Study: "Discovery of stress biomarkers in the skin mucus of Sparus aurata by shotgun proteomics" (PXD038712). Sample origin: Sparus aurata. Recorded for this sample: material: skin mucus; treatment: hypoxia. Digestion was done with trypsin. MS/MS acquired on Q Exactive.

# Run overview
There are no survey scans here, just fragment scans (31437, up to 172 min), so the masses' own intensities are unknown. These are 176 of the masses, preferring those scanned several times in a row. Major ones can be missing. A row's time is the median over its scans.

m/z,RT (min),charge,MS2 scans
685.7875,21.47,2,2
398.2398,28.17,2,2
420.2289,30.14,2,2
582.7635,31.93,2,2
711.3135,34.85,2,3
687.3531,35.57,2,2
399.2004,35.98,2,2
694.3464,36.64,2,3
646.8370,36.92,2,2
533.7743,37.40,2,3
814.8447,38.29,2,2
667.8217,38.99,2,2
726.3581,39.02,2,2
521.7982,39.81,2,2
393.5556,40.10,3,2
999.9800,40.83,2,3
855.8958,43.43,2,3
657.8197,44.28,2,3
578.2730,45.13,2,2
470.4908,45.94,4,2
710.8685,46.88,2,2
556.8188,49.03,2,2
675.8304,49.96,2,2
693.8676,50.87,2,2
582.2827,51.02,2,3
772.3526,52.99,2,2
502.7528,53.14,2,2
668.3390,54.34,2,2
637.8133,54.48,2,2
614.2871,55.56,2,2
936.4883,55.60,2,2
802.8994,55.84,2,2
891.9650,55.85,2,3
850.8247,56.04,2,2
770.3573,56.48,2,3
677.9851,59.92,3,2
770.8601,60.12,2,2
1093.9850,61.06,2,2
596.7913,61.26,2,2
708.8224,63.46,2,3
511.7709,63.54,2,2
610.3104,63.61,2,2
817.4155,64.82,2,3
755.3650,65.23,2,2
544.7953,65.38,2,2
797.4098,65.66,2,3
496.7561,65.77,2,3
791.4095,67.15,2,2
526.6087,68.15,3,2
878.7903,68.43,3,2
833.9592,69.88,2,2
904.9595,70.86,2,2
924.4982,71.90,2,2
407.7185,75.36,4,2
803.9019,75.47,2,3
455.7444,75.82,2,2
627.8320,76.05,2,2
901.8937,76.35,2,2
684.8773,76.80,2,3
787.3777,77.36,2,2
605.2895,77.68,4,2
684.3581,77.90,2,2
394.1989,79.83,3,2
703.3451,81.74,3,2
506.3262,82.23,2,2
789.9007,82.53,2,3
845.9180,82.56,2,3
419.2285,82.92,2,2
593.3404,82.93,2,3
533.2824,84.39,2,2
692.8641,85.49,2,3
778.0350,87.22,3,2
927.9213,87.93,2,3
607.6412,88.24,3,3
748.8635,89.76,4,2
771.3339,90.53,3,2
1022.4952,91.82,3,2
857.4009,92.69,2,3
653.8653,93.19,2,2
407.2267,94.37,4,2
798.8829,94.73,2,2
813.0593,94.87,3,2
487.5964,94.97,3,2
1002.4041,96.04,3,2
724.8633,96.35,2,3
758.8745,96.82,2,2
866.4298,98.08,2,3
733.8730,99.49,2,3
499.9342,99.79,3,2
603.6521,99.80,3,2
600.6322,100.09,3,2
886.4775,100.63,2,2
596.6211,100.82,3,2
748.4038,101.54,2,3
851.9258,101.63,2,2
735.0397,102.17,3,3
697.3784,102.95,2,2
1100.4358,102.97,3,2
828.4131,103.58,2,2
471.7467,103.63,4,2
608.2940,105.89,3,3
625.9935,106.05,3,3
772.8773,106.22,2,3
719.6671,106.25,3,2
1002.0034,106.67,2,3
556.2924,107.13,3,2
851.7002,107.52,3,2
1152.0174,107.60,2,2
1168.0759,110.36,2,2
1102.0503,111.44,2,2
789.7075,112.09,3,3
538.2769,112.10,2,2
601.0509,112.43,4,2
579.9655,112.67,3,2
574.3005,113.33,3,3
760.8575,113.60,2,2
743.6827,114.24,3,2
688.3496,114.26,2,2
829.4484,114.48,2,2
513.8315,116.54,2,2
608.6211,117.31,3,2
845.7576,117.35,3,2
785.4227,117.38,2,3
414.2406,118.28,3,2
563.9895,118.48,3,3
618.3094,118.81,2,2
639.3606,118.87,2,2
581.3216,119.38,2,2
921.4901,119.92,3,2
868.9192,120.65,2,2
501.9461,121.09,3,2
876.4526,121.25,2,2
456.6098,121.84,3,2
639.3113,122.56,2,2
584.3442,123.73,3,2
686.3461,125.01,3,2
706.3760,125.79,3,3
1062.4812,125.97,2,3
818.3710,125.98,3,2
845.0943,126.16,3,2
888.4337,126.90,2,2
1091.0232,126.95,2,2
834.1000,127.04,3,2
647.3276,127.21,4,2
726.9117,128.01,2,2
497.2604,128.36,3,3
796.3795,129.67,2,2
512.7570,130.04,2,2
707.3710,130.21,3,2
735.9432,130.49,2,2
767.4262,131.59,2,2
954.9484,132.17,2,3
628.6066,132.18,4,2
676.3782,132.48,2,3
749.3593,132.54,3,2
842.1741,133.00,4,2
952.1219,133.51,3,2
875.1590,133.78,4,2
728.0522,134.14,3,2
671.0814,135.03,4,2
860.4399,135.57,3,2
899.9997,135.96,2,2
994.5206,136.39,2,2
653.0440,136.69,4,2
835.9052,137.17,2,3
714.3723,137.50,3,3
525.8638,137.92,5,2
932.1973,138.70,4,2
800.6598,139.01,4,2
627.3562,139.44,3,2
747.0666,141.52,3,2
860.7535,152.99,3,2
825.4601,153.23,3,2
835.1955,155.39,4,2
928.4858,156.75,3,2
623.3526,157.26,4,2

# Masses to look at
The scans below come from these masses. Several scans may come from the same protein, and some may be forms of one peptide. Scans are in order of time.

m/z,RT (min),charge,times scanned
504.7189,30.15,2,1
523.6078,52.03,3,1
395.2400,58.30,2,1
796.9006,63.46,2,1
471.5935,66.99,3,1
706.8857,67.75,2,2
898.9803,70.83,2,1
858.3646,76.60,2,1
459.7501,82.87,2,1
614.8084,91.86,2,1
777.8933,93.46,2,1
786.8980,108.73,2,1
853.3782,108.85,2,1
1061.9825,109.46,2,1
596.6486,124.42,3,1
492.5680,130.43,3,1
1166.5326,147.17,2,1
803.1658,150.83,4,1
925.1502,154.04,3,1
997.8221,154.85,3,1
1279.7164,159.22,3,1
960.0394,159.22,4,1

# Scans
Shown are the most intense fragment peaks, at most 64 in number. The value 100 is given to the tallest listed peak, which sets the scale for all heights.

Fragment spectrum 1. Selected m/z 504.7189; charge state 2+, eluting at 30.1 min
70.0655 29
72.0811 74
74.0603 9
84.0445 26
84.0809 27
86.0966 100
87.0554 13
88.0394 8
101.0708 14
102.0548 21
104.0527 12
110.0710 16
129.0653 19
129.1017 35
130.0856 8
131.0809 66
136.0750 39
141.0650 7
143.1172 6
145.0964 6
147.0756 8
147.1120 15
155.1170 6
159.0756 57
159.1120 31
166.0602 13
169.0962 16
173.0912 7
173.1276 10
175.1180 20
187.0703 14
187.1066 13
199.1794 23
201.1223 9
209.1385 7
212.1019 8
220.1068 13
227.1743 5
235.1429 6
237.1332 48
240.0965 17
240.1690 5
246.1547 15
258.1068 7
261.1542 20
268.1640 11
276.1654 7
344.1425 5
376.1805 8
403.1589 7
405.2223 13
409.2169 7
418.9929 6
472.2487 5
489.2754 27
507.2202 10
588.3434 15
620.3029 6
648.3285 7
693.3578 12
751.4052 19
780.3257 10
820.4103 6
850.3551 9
Assigned peaks: 86.0966 imm. L/I, 131.0809 a2, 159.0756 b2, 129.1017 y1-H2O, 84.0809 imm. K-NH3, 261.1542 y2, 147.1120 y1, 87.0554 imm. N, 104.0527 imm. M, 507.2202 y4, 850.3551 y7, 130.0856 y1-NH3, 376.1805 y3, 88.0394 imm. D, 141.0650 b2-H2O, 620.3029 y5, 344.1425 DDL internal
Putative peptide: SADDLMDNK
ID confidence: firm, 99%

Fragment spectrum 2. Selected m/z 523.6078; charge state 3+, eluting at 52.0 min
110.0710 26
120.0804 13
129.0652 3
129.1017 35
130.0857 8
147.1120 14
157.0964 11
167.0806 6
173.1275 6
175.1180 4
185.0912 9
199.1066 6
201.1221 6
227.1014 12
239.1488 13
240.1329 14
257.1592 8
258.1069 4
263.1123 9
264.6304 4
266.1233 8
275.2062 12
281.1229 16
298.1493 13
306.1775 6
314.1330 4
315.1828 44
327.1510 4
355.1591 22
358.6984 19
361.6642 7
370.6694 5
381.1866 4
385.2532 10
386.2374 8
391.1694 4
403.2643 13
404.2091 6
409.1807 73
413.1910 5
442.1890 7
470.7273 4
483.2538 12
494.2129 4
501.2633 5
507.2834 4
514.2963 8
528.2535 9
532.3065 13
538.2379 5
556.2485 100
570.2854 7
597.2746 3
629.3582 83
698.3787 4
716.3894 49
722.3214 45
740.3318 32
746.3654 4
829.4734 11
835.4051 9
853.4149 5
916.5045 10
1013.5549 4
Assigned peaks: 556.2485 b4, 629.3582 y5, 409.1807 b3, 716.3894 y6, 722.3214 b6-H2O, 315.1828 y5(2+), 129.1017 y1-H2O, 740.3318 b6, 110.0710 imm. H, 355.1591 PEQ internal, 358.6984 y6(2+), 281.1229 b2, 147.1120 y1, 120.0804 imm. F, 403.2643 y3, 532.3065 y4, 227.1014 PE internal, 275.2062 y2, 483.2538 PEQK internal, 157.0964 PS-CO internal, 829.4734 y7, 385.2532 y3-H2O, 916.5045 y8, 835.4051 b7-H2O, 263.1123 b2-H2O, 528.2535 a4, 185.0912 PS internal, 130.0857 y1-NH3, 266.1233 HQ internal, 386.2374 y3-NH3, 257.1592 QK internal, 514.2963 y4-H2O, 442.1890 SPEQ internal, 361.6642 b6-H2O(2+), 167.0806 PS-H2O internal, 199.1066 PE-CO internal, 201.1221 SL internal, 306.1775 y5-H2O(2+), 173.1275 SL-CO internal, 853.4149 b7, 370.6694 b6(2+), 413.1910 HQF internal, 538.2379 b4-H2O, 698.3787 y6-H2O, 507.2834 y9(2+), 381.1866 a3, 1013.5549 y9, 391.1694 b3-H2O, 314.1330 SPE internal, 470.7273 b8(2+), 258.1069 EQ internal, 327.1510 b5(2+)
Putative peptide: (+42.01)-THQFPSLSPEQKK
ID confidence: firm, 99%

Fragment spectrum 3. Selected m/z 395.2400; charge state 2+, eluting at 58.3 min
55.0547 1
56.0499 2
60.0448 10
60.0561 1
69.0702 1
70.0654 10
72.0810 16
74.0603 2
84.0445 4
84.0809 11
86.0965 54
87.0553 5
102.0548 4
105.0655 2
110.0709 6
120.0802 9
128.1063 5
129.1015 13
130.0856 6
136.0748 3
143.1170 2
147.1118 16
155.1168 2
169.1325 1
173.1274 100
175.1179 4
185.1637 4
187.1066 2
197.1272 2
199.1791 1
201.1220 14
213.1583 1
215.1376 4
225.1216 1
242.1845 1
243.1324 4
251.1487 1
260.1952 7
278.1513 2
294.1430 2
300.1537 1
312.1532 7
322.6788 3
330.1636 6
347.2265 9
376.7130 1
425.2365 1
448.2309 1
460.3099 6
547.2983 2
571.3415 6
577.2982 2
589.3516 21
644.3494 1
Assigned peaks: 173.1274 a2, 86.0965 imm. L/I, 589.3516 y5, 147.1118 y1, 201.1220 b2, 129.1015 y1-H2O, 84.0809 imm. K-NH3, 60.0448 a1, 347.2265 y3, 312.1532 b3-H2O, 260.1952 y2, 330.1636 b3, 571.3415 y5-H2O, 130.0856 y1-NH3, 460.3099 y4, 84.0445 imm. E-H2O, 243.1324 IE internal, 102.0548 imm. E, 215.1376 IE-CO internal, 242.1845 y2-H2O, 425.2365 b4-H2O, 225.1216 IE-H2O internal
Putative peptide: SIELSLK
ID confidence: good, 90%
Close rivals: LSEISLK - speculative, 5%
Another sequence also explains some of the peaks.

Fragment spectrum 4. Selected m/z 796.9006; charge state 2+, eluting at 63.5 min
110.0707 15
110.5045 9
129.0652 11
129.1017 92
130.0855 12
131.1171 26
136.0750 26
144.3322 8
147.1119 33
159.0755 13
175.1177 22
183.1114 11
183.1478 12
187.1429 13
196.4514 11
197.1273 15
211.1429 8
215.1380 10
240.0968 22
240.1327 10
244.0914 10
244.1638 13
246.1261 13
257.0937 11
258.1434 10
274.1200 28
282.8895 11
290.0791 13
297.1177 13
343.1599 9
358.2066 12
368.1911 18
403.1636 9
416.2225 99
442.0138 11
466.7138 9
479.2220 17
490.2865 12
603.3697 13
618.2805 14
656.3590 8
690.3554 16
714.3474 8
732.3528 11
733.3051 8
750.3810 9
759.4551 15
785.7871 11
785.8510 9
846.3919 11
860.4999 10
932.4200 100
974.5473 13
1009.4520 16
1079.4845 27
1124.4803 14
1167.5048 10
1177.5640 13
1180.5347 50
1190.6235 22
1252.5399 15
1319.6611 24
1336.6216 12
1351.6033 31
Assigned peaks: 129.1017 y1-H2O, 147.1119 y1, 274.1200 b2, 1319.6611 y12, 1190.6235 y11, 759.4551 y7, 974.5473 y9, 603.3697 y5, 246.1261 a2, 490.2865 y4, 130.0855 y1-NH3, 860.4999 y8, 403.1636 b3
Putative peptide: LC(+57.02)ESENTGVIETIK
ID confidence: good, 90%
Another precursor seems to contribute: EQGVTFPSGEMQQR (2+, m/z 797.37): 175.1177 y1, 846.3919 b8, 932.4200 y8, 1079.4845 y9, 1180.5347 y10, 1336.6216 y12

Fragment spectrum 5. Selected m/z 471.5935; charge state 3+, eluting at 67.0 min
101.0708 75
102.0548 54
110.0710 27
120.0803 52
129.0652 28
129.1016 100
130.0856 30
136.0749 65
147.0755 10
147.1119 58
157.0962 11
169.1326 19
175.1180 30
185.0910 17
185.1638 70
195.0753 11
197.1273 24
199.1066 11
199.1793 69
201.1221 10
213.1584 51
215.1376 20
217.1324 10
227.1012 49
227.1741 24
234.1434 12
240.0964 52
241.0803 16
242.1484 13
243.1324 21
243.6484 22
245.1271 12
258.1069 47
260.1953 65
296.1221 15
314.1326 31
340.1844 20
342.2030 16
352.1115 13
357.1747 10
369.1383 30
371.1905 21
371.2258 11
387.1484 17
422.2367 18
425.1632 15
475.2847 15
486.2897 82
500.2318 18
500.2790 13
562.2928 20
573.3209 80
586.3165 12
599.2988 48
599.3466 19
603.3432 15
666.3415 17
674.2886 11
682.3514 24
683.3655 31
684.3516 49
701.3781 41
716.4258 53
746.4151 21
Assigned peaks: 129.1016 y1-H2O, 486.2897 y4, 573.3209 y5, 101.0708 imm. Q, 185.1638 a2, 260.1953 y2, 147.1119 y1, 102.0548 imm. E, 213.1584 b2, 684.3516 y6-NH3, 599.2988 b5, 701.3781 y6, 314.1326 SPE internal, 683.3655 y6-H2O, 130.0856 y1-NH3, 369.1383 EQE-H2O internal, 243.6484 y4(2+), 371.1905 LEQ internal, 340.1844 PEL internal, 500.2318 LEQE internal, 387.1484 EQE internal, 342.2030 b3, 296.1221 SPE-H2O internal, 371.2258 y3-H2O
Putative peptide: VLEQEIQSPELK
ID confidence: firm, 99%

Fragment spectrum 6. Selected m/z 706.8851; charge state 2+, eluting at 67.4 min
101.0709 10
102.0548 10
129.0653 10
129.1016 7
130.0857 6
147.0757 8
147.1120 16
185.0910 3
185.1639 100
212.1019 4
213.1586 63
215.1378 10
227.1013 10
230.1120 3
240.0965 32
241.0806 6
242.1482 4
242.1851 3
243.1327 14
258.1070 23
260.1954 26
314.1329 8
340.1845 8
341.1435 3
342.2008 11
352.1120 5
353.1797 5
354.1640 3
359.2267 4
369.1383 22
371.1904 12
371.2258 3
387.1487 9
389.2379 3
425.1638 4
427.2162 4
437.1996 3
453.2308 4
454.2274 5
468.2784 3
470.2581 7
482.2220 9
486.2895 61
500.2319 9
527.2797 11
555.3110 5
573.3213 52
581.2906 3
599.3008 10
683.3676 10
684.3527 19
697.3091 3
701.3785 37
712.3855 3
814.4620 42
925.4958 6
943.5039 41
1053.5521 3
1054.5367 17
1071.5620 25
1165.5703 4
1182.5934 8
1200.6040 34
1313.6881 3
Same neutral mass as scan 5, in a different charge state and at about the same time. The peaks in common include scan 5's b2, b3, b5, y1, y2, y4, y5 and y6.
Assigned peaks: 185.1639 a2, 213.1586 b2, 486.2895 y4, 573.3213 y5, 814.4620 y7, 943.5039 y8, 701.3785 y6, 1200.6040 y10, 240.0965 EQ-H2O internal, 260.1954 y2, 1071.5620 y9, 258.1070 EQ internal, 369.1383 EQE-H2O internal, 684.3527 y6-NH3, 1054.5367 y9-NH3, 147.1120 y1, 243.1327 LE internal, 371.1904 LEQ internal, 527.2797 y9-H2O(2+), 342.2008 b3, 101.0709 imm. Q, 227.1013 PE internal, 683.3676 y6-H2O, 215.1378 LE-CO internal, 102.0548 imm. E, 599.3008 b5, 500.2319 LEQE internal, 387.1487 EQE internal, 1182.5934 y10-H2O, 314.1329 SPE internal, 340.1845 PEL internal, 129.1016 y1-H2O, 470.2581 b4, 130.0857 y1-NH3, 925.4958 y8-H2O, 353.1797 LEQ-H2O internal, 555.3110 y5-H2O, 427.2162 SPEL internal, 242.1482 IQ internal, 453.2308 b4-NH3, 1053.5521 y9-H2O, 1313.6881 y11, 371.2258 y3-H2O, 389.2379 y3, 468.2784 y4-H2O, 230.1120 EQ-CO internal, 242.1851 y2-H2O, 581.2906 b5-H2O, 185.0910 SP internal, 712.3855 b6
Putative peptide: VLEQEIQSPELK
ID confidence: firm, 99%

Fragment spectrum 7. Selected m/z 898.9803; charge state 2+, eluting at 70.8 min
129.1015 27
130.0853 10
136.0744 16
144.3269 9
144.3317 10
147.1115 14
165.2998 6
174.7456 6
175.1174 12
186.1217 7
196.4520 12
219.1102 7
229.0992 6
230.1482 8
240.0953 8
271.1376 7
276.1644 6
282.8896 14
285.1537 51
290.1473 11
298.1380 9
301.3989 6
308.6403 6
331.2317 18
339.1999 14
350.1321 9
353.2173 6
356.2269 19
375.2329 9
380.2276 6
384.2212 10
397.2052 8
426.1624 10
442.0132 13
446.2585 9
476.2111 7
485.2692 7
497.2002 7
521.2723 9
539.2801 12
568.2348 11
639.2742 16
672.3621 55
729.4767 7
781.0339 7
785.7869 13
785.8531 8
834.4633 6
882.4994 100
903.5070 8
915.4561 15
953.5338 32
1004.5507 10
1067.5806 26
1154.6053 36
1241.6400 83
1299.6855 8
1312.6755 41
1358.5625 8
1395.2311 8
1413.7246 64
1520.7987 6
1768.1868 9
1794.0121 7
Assigned peaks: 882.4994 y8, 1241.6400 y12, 1413.7246 y14, 672.3621 y6, 285.1537 b3, 1312.6755 y13, 1154.6053 y11, 953.5338 y9, 1067.5806 y10, 356.2269 a4, 175.1174 y1, 539.2801 b6-NH3, 384.2212 b4, 375.2329 y3, 298.1380 PAE internal, 397.2052 PAEV internal, 485.2692 b5, 271.1376 GNV internal, 276.1644 y2
Putative peptide: LGNVTASSNAPLPAEVTR
ID confidence: firm, 99%

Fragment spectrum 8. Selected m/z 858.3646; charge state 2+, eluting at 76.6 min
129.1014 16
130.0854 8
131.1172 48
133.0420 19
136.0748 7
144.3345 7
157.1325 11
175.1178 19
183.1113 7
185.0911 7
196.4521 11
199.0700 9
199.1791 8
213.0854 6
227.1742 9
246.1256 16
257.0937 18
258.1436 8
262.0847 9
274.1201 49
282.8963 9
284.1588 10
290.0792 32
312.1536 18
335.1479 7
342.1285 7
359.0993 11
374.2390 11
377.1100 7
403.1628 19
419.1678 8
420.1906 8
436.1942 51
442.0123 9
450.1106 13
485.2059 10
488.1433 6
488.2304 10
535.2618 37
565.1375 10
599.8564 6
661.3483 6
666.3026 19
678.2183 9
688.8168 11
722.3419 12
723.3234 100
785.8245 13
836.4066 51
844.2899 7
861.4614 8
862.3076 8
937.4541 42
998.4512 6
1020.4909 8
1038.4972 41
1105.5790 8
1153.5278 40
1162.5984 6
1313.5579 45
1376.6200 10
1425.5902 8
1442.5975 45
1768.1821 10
Assigned peaks: 723.3234 y6, 436.1942 y3, 836.4066 y7, 274.1201 b2, 1313.5579 y11, 1442.5975 y12, 937.4541 y8, 1038.4972 y9, 1153.5278 y10, 535.2618 y4, 290.0792 C(+57.02)E internal, 403.1628 b3, 175.1178 y1, 666.3026 y5, 133.0420 imm. C(cam), 246.1256 a2, 450.1106 C(+57.02)EC(+57.02) internal, 359.0993 C(+57.02)DT-H2O internal, 565.1375 C(+57.02)EC(+57.02)D internal, 678.2183 b5, 262.0847 TC(+57.02) internal, 419.1678 y3-NH3, 862.3076 b7-H2O, 1020.4909 y9-H2O, 377.1100 C(+57.02)DT internal, 335.1479 y2
Putative peptide: LC(+57.02)EC(+57.02)DTTLGMVTC(+57.02)R
ID confidence: firm, 99%

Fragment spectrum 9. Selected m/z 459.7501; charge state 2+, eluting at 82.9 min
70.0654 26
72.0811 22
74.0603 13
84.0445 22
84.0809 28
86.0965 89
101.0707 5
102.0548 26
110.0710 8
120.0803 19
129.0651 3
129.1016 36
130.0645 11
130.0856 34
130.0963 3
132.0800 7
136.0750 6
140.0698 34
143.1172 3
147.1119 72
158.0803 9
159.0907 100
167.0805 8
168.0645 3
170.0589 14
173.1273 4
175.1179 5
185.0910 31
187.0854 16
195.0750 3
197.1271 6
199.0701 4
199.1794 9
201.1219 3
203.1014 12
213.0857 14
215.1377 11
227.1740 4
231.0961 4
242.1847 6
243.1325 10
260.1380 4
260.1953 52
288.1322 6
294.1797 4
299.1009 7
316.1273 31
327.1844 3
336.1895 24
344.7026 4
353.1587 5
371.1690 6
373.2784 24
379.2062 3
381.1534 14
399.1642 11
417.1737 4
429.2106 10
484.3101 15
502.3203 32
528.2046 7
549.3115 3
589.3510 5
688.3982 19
Assigned peaks: 159.0907 imm. W, 86.0965 imm. L/I, 147.1119 y1, 260.1953 y2, 129.1016 y1-H2O, 130.0856 y1-NH3, 502.3203 y4, 316.1273 WE internal, 84.0809 imm. K-NH3, 102.0548 a1, 373.2784 y3, 336.1895 y5-NH3(2+), 84.0445 imm. E-H2O, 688.3982 y5, 484.3101 y4-H2O, 213.0857 b2-H2O, 74.0603 imm. T, 203.1014 a2, 215.1377 EI-CO internal, 399.1642 b3-H2O, 429.2106 WEI internal, 243.1325 EI internal, 199.1794 IL-CO internal, 528.2046 b4-H2O, 288.1322 TW internal, 242.1847 y2-H2O, 231.0961 b2, 227.1740 IL internal, 344.7026 y5(2+), 417.1737 b3, 260.1380 TW-CO internal
Putative peptide: ETWEILK
ID confidence: firm, 99%

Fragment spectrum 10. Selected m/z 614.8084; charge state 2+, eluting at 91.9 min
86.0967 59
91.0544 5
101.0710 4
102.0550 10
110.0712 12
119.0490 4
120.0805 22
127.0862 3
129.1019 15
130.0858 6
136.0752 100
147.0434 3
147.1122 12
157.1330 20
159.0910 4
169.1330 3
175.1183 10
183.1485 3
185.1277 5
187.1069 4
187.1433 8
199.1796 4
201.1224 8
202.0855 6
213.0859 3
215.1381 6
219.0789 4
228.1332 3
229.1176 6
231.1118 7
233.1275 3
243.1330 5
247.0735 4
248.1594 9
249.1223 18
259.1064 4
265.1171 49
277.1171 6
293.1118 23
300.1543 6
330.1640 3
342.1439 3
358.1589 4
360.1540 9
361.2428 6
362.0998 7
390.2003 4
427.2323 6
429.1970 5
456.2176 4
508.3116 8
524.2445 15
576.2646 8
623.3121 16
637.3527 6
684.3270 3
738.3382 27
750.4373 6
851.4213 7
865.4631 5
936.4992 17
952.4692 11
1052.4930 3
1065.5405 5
Assigned peaks: 136.0752 imm. Y, 86.0967 imm. L/I, 265.1171 a2, 293.1118 b2, 120.0805 imm. F, 249.1223 EF-CO internal, 936.4992 y8, 129.1019 y1-H2O, 147.1122 y1, 102.0550 imm. E, 248.1594 y2, 201.1224 DI-CO internal, 187.1433 IT-CO internal, 508.3116 y4, 277.1171 EF internal, 750.4373 y6, 637.3527 y5, 229.1176 DI internal, 215.1381 IT internal, 130.0858 y1-NH3, 361.2428 y3, 429.1970 EADI internal, 1065.5405 y9, 865.4631 y7, 243.1330 IE internal, 259.1064 EF-H2O internal, 358.1589 DIE internal, 390.2003 IEF internal
Putative peptide: YEADIEFITK
ID confidence: firm, 99%
Another precursor seems to contribute: AIDMDIEGPDVDIDGHK (3+, m/z 613.95): 185.1277 b2, 300.1543 b3, 456.2176 y4, 684.3270 y6, 1052.4930 y10

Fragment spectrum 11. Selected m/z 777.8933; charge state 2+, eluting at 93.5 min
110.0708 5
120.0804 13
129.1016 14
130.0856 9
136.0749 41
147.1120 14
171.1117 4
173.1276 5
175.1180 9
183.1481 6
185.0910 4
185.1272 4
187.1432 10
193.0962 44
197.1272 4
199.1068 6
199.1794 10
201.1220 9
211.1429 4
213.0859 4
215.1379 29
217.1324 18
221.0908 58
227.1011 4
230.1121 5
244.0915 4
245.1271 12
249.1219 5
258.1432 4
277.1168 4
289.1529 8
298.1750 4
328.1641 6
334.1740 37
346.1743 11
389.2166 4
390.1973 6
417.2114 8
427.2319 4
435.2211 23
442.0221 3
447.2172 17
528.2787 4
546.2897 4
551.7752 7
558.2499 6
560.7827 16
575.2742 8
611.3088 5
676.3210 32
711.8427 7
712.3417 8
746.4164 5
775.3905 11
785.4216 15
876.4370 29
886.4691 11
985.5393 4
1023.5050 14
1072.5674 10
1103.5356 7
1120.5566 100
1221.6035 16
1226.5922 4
Assigned peaks: 1120.5566 y10, 221.0908 b2, 193.0962 a2, 136.0749 imm. Y, 334.1740 b3, 676.3210 y6, 215.1379 LT internal, 876.4370 y8, 435.2211 b4, 217.1324 PF-CO internal, 447.2172 y4, 560.7827 y10(2+), 1221.6035 y11, 1023.5050 y9, 147.1120 y1, 129.1016 y1-H2O, 120.0804 imm. F, 245.1271 PF internal, 346.1743 TPF internal, 775.3905 y7, 187.1432 LT-CO internal, 130.0856 y1-NH3, 201.1220 TV internal, 575.2742 y5, 417.2114 b4-H2O, 551.7752 y10-H2O(2+), 1103.5356 y10-NH3, 199.1068 TP internal, 558.2499 y5-NH3, 390.1973 y3, 328.1641 TPF-H2O internal, 611.3088 y11(2+), 230.1121 TQ internal, 173.1276 TV-CO internal, 249.1219 FT internal, 171.1117 TP-CO internal, 244.0915 NE internal, 197.1272 LT-H2O internal, 546.2897 PFTVT internal, 258.1432 y2-H2O
Putative peptide: GYLTPFTVTQGNEK
ID confidence: firm, 99%

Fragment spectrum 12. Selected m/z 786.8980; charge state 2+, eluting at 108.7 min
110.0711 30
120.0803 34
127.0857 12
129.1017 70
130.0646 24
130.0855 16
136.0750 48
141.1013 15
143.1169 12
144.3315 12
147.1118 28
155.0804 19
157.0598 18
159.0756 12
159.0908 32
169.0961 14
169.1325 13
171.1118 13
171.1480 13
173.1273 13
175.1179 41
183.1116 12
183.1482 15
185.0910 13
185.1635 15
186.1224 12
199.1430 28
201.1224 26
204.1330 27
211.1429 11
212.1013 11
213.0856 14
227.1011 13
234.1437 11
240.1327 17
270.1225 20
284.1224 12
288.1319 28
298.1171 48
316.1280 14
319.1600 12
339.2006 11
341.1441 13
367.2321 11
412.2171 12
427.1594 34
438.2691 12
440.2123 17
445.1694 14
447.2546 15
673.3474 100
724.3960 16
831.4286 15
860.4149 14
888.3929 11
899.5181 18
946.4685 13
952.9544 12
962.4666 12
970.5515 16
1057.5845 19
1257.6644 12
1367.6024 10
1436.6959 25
Assigned peaks: 673.3474 y6, 129.1017 y1-H2O, 298.1171 b2-H2O, 427.1594 b3-H2O, 159.0908 imm. W, 147.1118 y1, 288.1319 a2, 1057.5845 y10, 899.5181 y8, 440.2123 PENV internal, 130.0855 y1-NH3, 970.5515 y9, 447.2546 y4, 316.1280 b2, 445.1694 b3, 341.1441 PEN internal, 1257.6644 y12, 234.1437 y2
Putative peptide: EWEASALLPENVSK
ID confidence: firm, 99%

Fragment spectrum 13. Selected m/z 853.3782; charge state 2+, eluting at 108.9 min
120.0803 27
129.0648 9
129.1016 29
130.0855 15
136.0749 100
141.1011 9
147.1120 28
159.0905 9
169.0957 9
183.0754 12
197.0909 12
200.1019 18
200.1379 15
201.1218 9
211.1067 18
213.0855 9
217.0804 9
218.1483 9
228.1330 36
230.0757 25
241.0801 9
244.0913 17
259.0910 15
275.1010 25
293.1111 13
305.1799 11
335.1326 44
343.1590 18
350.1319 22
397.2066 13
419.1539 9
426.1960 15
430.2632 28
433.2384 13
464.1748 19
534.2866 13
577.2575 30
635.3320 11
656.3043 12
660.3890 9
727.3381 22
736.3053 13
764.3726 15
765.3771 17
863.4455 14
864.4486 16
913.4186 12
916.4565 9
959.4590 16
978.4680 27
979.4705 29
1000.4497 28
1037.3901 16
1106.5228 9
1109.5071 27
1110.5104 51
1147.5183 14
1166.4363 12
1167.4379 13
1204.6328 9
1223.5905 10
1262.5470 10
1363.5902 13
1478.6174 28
Assigned peaks: 136.0749 imm. Y, 228.1330 b2, 129.1016 y1-H2O, 1000.4497 y8, 147.1120 y1, 1478.6174 y12, 120.0803 imm. F, 727.3381 y6, 350.1319 DFS internal, 211.1067 b2-NH3, 343.1590 b3, 200.1379 a2, 426.1960 b4-H2O, 130.0855 y1-NH3, 1147.5183 y9, 397.2066 y3, 1363.5902 y11, 913.4186 y7, 656.3043 y5, 1262.5470 y10, 159.0905 imm. W
Putative peptide: VQDTDFSWAQMSYK
ID confidence: firm, 99%

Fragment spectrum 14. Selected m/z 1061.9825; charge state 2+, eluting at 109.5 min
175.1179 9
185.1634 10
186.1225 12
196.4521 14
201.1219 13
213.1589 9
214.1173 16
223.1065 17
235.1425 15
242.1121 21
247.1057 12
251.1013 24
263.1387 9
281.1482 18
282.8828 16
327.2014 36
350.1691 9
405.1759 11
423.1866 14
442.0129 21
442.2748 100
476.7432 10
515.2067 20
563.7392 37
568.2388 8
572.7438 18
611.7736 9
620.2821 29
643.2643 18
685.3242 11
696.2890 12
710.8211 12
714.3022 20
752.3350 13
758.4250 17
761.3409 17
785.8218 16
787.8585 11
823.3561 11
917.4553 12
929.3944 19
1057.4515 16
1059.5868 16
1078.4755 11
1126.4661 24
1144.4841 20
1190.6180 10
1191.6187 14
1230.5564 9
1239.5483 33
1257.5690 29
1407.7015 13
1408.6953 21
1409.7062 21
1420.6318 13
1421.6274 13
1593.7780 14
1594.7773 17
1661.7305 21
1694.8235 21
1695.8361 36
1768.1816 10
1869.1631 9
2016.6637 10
Assigned peaks: 1239.5483 b13-H2O, 1257.5690 b13, 1126.4661 b12-H2O, 1661.7305 b17-H2O, 242.1121 b3, 714.3022 b8, 515.2067 b6, 1144.4841 b12, 929.3944 b10, 643.2643 b7, 281.1482 y2, 214.1173 a3, 1057.4515 b11, 423.1866 YTAS internal, 1421.6274 b14 M+1, 1420.6318 b14, 696.2890 b8-H2O, 685.3242 y6-H2O, 350.1691 SYV internal, 263.1387 y2-H2O
Putative peptide: PSGSADQASQQSLYTASYVY
ID confidence: firm, 99%

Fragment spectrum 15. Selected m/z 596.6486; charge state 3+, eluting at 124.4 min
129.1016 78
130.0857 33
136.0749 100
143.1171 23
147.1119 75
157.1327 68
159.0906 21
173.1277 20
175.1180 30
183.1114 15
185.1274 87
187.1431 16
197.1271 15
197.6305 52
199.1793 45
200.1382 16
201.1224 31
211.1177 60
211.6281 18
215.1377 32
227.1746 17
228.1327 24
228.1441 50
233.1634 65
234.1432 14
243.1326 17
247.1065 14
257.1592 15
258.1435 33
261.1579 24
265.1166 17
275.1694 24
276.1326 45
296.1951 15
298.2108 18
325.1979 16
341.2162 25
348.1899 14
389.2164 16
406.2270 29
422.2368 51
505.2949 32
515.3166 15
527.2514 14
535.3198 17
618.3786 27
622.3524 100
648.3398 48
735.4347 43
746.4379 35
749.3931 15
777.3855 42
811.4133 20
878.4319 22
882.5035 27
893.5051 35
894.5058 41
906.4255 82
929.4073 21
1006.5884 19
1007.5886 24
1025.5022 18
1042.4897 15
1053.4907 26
Assigned peaks: 622.3524 y5, 906.4255 b8, 129.1016 y1-H2O, 147.1119 y1, 211.1177 b2-NH3, 422.2368 y3, 228.1441 b2, 648.3398 b6, 735.4347 y6, 777.3855 b7, 130.0857 y1-NH3, 258.1435 y2-NH3, 882.5035 y7, 1053.4907 b9, 275.1694 y2, 878.4319 a8, 1025.5022 a9, 211.6281 b4(2+), 535.3198 y4, 325.1979 b3, 389.2164 IFQ internal, 749.3931 a7, 257.1592 y2-H2O, 348.1899 FIS internal, 527.2514 b9(2+)
Putative peptide: ARPPPEEEFISIFQK
ID confidence: firm, 99%
Another precursor seems to contribute: LALFQIVTASK (2+, m/z 595.86): 185.1274 b2, 234.1432 y2, 298.2108 b3, 406.2270 y4, 505.2949 y5, 618.3786 y6, 746.4379 y7, 893.5051 y8, 1006.5884 y9

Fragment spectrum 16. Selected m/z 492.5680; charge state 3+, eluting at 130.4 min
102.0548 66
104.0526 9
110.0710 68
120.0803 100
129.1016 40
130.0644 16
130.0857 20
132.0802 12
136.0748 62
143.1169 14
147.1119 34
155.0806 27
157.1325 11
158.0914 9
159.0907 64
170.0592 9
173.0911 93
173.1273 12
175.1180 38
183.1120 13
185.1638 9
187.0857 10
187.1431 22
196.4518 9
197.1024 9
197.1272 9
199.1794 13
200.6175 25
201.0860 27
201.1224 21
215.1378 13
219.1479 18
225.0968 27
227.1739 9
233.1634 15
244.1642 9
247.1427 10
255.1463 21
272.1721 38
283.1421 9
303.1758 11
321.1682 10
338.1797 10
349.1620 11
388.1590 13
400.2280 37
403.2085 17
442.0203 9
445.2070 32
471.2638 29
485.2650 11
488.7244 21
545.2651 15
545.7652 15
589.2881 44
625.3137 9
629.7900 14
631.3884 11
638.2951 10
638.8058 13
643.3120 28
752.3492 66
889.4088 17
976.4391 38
Assigned peaks: 173.0911 a2, 110.0710 imm. H, 752.3492 y5, 102.0548 imm. E, 159.0907 imm. W, 136.0748 imm. Y, 589.2881 y4, 272.1721 y2, 175.1180 y1, 976.4391 y7, 445.2070 y6(2+), 225.0968 SH internal, 201.0860 b2, 488.7244 y7(2+), 201.1224 LS internal, 255.1463 y2-NH3, 403.2085 y3, 889.4088 y6, 545.7652 y8(2+) M+1, 545.2651 y8(2+), 629.7900 y9-NH3(2+), 388.1590 SHY internal, 183.1120 LS-H2O internal, 173.1273 LS-CO internal, 338.1797 LSH internal, 104.0526 imm. M, 158.0914 y1-NH3, 197.1024 SH-CO internal
Putative peptide: AEWLSHYWMPR
ID confidence: firm, 99%

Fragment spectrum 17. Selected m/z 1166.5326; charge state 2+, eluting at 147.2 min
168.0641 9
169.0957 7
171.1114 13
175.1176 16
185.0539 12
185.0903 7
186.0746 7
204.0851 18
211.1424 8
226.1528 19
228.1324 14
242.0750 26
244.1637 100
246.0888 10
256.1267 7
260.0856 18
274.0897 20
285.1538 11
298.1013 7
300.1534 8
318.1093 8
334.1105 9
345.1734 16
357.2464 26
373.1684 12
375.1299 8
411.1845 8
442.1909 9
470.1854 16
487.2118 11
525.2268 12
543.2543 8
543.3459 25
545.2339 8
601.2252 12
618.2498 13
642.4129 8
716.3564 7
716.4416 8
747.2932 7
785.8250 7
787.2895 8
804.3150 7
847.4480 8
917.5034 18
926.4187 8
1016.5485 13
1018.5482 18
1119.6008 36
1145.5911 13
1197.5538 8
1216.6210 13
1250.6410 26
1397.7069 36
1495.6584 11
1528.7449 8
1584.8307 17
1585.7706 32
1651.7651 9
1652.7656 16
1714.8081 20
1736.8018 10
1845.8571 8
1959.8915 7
Assigned peaks: 244.1637 y2, 1397.7069 y13, 1119.6008 y11, 1585.7706 y15, 357.2464 y3, 1250.6410 y12, 242.0750 b3-H2O, 543.3459 y5, 1714.8081 y16, 226.1528 y2-H2O, 917.5034 y9, 1018.5482 y10, 260.0856 b3, 345.1734 a4, 470.1854 b5-NH3, 228.1324 IN internal, 171.1114 GI internal, 618.2498 b6, 601.2252 b6-NH3, 373.1684 b4, 185.0539 b2-H2O, 285.1538 GIN internal, 487.2118 b5, 246.0888 NM internal, 787.2895 b8-NH3, 642.4129 y6, 1528.7449 y14, 1845.8571 y17, 375.1299 NME internal, 318.1093 MEG internal, 211.1424 IP internal, 804.3150 b8, 747.2932 b7, 1959.8915 y18
Putative peptide: DSGINMEGMFMTTGSMVSVIPK
ID confidence: firm, 99%

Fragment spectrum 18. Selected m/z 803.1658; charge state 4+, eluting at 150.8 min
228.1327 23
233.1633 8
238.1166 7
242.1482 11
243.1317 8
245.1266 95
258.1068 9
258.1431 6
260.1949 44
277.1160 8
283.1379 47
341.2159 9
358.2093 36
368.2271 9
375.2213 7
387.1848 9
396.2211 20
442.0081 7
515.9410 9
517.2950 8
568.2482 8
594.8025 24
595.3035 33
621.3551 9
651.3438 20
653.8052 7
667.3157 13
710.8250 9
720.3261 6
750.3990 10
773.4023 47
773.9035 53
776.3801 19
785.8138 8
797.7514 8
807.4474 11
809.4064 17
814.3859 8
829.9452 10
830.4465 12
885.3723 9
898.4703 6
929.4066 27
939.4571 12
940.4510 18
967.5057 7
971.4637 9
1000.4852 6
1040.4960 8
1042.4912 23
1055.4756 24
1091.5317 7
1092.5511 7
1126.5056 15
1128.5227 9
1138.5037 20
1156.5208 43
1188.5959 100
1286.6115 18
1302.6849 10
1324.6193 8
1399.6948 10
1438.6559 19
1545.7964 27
Assigned peaks: 1188.5959 y10, 245.1266 PF internal, 773.9035 y13(2+) M+1, 773.4023 y13(2+), 283.1379 PAN internal, 260.1949 y2, 1156.5208 b11, 358.2093 IPF internal, 595.3035 y10(2+) M+1, 1545.7964 y13, 594.8025 y10(2+), 1055.4756 b10, 228.1327 NI internal, 396.2211 PANI internal, 1138.5037 b11-H2O, 651.3438 y11(2+), 1438.6559 b14, 776.3801 b15(2+), 1286.6115 b24-NH3(2+), 940.4510 b9, 809.4064 b8, 667.3157 PGHFEV internal, 830.4465 y14(2+) M+1, 829.9452 y14(2+), 750.3990 y6, 1128.5227 a11, 621.3551 y5, 515.9410 y13(3+), 710.8250 b14-H2O(2+), 387.1848 b4, 341.2159 NII internal, 1324.6193 b13, 568.2482 PGHFE internal, 277.1160 FE internal, 653.8052 b13-H2O(2+), 375.2213 y3
Putative peptide: GLTDLTHAMDTPANIIPFLPGHFEVFDLK
ID confidence: firm, 99%

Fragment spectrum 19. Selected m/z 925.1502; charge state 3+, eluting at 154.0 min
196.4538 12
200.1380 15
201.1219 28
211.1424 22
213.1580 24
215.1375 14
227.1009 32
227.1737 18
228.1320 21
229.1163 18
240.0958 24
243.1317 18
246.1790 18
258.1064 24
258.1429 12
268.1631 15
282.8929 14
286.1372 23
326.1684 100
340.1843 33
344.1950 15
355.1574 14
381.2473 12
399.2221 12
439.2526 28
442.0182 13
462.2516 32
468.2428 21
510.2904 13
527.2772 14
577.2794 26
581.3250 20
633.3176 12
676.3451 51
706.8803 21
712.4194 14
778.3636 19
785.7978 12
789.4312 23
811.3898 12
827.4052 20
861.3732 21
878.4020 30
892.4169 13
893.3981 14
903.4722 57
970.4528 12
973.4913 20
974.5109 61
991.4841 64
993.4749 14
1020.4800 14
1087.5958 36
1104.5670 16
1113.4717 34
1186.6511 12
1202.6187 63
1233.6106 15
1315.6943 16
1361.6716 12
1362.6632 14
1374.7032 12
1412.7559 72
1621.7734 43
Assigned peaks: no assignments
Putative peptide: none found

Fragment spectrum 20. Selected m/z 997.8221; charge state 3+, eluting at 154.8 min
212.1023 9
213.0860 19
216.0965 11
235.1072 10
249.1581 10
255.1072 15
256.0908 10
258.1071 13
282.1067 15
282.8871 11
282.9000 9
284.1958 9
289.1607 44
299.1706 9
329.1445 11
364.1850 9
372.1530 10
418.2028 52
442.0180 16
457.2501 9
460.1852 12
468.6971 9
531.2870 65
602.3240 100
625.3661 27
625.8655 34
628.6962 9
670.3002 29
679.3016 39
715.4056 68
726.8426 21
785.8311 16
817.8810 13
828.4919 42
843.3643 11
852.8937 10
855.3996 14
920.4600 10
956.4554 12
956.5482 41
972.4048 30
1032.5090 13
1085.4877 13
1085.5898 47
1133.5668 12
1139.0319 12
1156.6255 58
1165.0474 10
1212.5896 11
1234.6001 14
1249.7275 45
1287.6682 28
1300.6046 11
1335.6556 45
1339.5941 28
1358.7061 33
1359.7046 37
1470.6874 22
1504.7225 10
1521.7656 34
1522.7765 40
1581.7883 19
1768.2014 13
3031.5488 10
Assigned peaks: 1156.6255 y10, 1085.5898 y9, 1287.6682 y11, 1234.6001 y23-H2O(2+), 1300.6046 b12
Putative peptide: VVFC(+57.02)SLGVFM(+15.99)GSALGYMATPLAAYFFR
ID confidence: tentative, 60%

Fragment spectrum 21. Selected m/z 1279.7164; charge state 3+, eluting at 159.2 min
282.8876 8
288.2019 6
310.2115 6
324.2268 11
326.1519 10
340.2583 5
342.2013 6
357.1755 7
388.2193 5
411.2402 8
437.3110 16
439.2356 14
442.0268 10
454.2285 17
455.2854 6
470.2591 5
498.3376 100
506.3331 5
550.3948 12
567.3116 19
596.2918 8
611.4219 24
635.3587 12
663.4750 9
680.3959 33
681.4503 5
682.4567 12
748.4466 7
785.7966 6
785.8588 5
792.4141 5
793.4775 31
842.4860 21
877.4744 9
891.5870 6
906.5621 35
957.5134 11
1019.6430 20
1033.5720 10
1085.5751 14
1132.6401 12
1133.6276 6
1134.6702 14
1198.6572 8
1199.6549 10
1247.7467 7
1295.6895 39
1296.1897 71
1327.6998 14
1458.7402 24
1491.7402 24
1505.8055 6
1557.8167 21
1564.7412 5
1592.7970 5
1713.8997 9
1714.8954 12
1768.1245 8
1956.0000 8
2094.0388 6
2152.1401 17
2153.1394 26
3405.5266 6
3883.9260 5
Assigned peaks: 498.3376 y4, 1296.1897 y23(2+) M+1, 1295.6895 y23(2+), 906.5621 b8, 680.3959 b6, 793.4775 b7, 2153.1394 y19 M+1, 611.4219 y5, 1458.7402 y12, 842.4860 y7, 1557.8167 y13, 1019.6430 b9, 567.3116 b5, 454.2285 b4, 2152.1401 y19, 437.3110 PIIL internal, 439.2356 IPPM internal, 1085.5751 y9, 1134.6702 b10, 1327.6998 y11, 550.3948 PIILI internal, 635.3587 PPMLPV internal, 1714.8954 y15 M+1, 682.4567 y6, 957.5134 y8, 324.2268 PII internal, 1199.6549 y10 M+1, 326.1519 PPM internal, 1713.8997 y15, 663.4750 PIILIL internal, 1198.6572 y10, 1247.7467 b11, 357.1755 LQD internal, 342.2013 LLD internal, 288.2019 y2, 455.2854 ILLD internal, 310.2115 LPV internal, 340.2583 IIL internal, 470.2591 y8-H2O(2+)
Putative peptide: DQPIILILLDIPPMLPVLEGVVMELQDC(+57.02)ALPLLR
ID confidence: firm, 99%

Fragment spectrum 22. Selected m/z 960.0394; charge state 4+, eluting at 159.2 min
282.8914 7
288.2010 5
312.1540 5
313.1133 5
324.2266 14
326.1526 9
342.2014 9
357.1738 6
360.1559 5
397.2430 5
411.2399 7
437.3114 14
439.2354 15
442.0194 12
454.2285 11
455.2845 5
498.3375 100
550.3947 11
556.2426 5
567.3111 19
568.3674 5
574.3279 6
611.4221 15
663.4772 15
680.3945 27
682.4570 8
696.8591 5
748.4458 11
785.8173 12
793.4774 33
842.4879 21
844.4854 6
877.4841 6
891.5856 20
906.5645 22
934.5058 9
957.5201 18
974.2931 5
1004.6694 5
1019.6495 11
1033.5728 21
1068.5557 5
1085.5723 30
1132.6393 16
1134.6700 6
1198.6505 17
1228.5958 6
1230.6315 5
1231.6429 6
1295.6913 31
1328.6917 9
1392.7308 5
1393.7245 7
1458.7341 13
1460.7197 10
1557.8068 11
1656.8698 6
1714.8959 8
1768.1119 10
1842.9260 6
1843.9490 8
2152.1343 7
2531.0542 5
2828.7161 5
Same neutral mass as scan 21, in a different charge state and at about the same time. Recurring here: scan 21's y7, y8, y9, y10, y12, y13, y19 and y23(2+).
Assigned peaks: 498.3375 y4, 793.4774 b7, 1295.6913 y23(2+), 1085.5723 y9, 680.3945 b6, 906.5645 b8, 842.4879 y7, 567.3111 b5, 957.5201 y8, 1198.6505 y10, 611.4221 y5, 439.2354 IPPM internal, 663.4772 PIILIL internal, 437.3114 PIIL internal, 324.2266 PII internal, 1458.7341 y12, 454.2285 b4, 1019.6495 b9, 1557.8068 y13, 550.3947 PIILI internal, 326.1526 PPM internal, 342.2014 LLD internal, 682.4570 y6, 2152.1343 y19, 1842.9260 y16, 357.1738 LQD internal, 1656.8698 y14, 1134.6700 b10, 455.2845 ILLD internal, 360.1559 VME internal, 1068.5557 y9-NH3, 288.2010 y2
Putative peptide: DQPIILILLDIPPMLPVLEGVVMELQDC(+57.02)ALPLLR
ID confidence: firm, 99%

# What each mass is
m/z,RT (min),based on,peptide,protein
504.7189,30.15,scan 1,SADDLMDNK,a variant or close relative of Nuclear GTPase SLIP-GC-like (A0A671Y207)
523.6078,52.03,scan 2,(+42.01)-THQFPSLSPEQKK,aldob
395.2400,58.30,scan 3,SIELSLK,Nuclear GTPase SLIP-GC-like (A0A671Y207)
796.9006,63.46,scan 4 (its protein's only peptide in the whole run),LC(+57.02)ESENTGVIETIK,TTC39C (rests on one peptide)
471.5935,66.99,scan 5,VLEQEIQSPELK,s100w
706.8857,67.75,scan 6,VLEQEIQSPELK,s100w
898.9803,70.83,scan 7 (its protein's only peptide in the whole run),LGNVTASSNAPLPAEVTR,TUBGCP2 (rests on one peptide)
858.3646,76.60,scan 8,LC(+57.02)EC(+57.02)DTTLGMVTC(+57.02)R,FCGBP
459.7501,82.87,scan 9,ETWEILK,Nuclear GTPase SLIP-GC-like (A0A671Y207)
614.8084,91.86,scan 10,YEADIEFITK,Nuclear GTPase SLIP-GC-like (A0A671Y207)
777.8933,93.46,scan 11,GYLTPFTVTQGNEK,FCGBP
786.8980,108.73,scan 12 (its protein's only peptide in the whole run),EWEASALLPENVSK,SDR39U1 (rests on one peptide)
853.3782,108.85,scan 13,VQDTDFSWAQMSYK,FCGBP
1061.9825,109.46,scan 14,PSGSADQASQQSLYTASYVY,aldob
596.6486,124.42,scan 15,ARPPPEEEFISIFQK,Epidermal growth factor receptor kinase substrate 8-like protein 1 (A0A671W3Y2)
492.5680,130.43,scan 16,AEWLSHYWMPR,ASNS
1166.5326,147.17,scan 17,DSGINMEGMFMTTGSMVSVIPK,SCRN3
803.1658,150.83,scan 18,GLTDLTHAMDTPANIIPFLPGHFEVFDLK,ASNS
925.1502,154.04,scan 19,unassigned,-
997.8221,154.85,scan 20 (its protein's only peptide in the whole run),VVFC(+57.02)SLGVFM(+15.99)GSALGYMATPLAAYFFR (uncertain),"Solute carrier family 22 member 4 (A0A671WK92), if the peptide is right (rests on one peptide)"
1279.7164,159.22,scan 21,DQPIILILLDIPPMLPVLEGVVMELQDC(+57.02)ALPLLR,MDH1
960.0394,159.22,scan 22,DQPIILILLDIPPMLPVLEGVVMELQDC(+57.02)ALPLLR,MDH1

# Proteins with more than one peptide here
- Scans 1, 3, 9 and 10: 4 peptides of Nuclear GTPase SLIP-GC-like (LOC115575308, A0A671Y207) or of its close relatives.
- Scans 2 and 14: 2 peptides of Fructose-bisphosphate aldolase B (aldob, P53447). These scans cover residues 2-14 and 345-364 of its 364 residues.
- Scans 8, 11 and 13: 3 peptides of Fc gamma binding protein (FCGBP, A0A671TVG4). These scans cover residues 353-366, 1965-1978 and 2426-2439 of its 2948 residues.
- Scans 16 and 18: 2 peptides of Asparagine synthetase [glutamine-hydrolyzing] (ASNS, A0A671WEI7). These scans cover residues 163-191 and 530-540 of its 561 residues.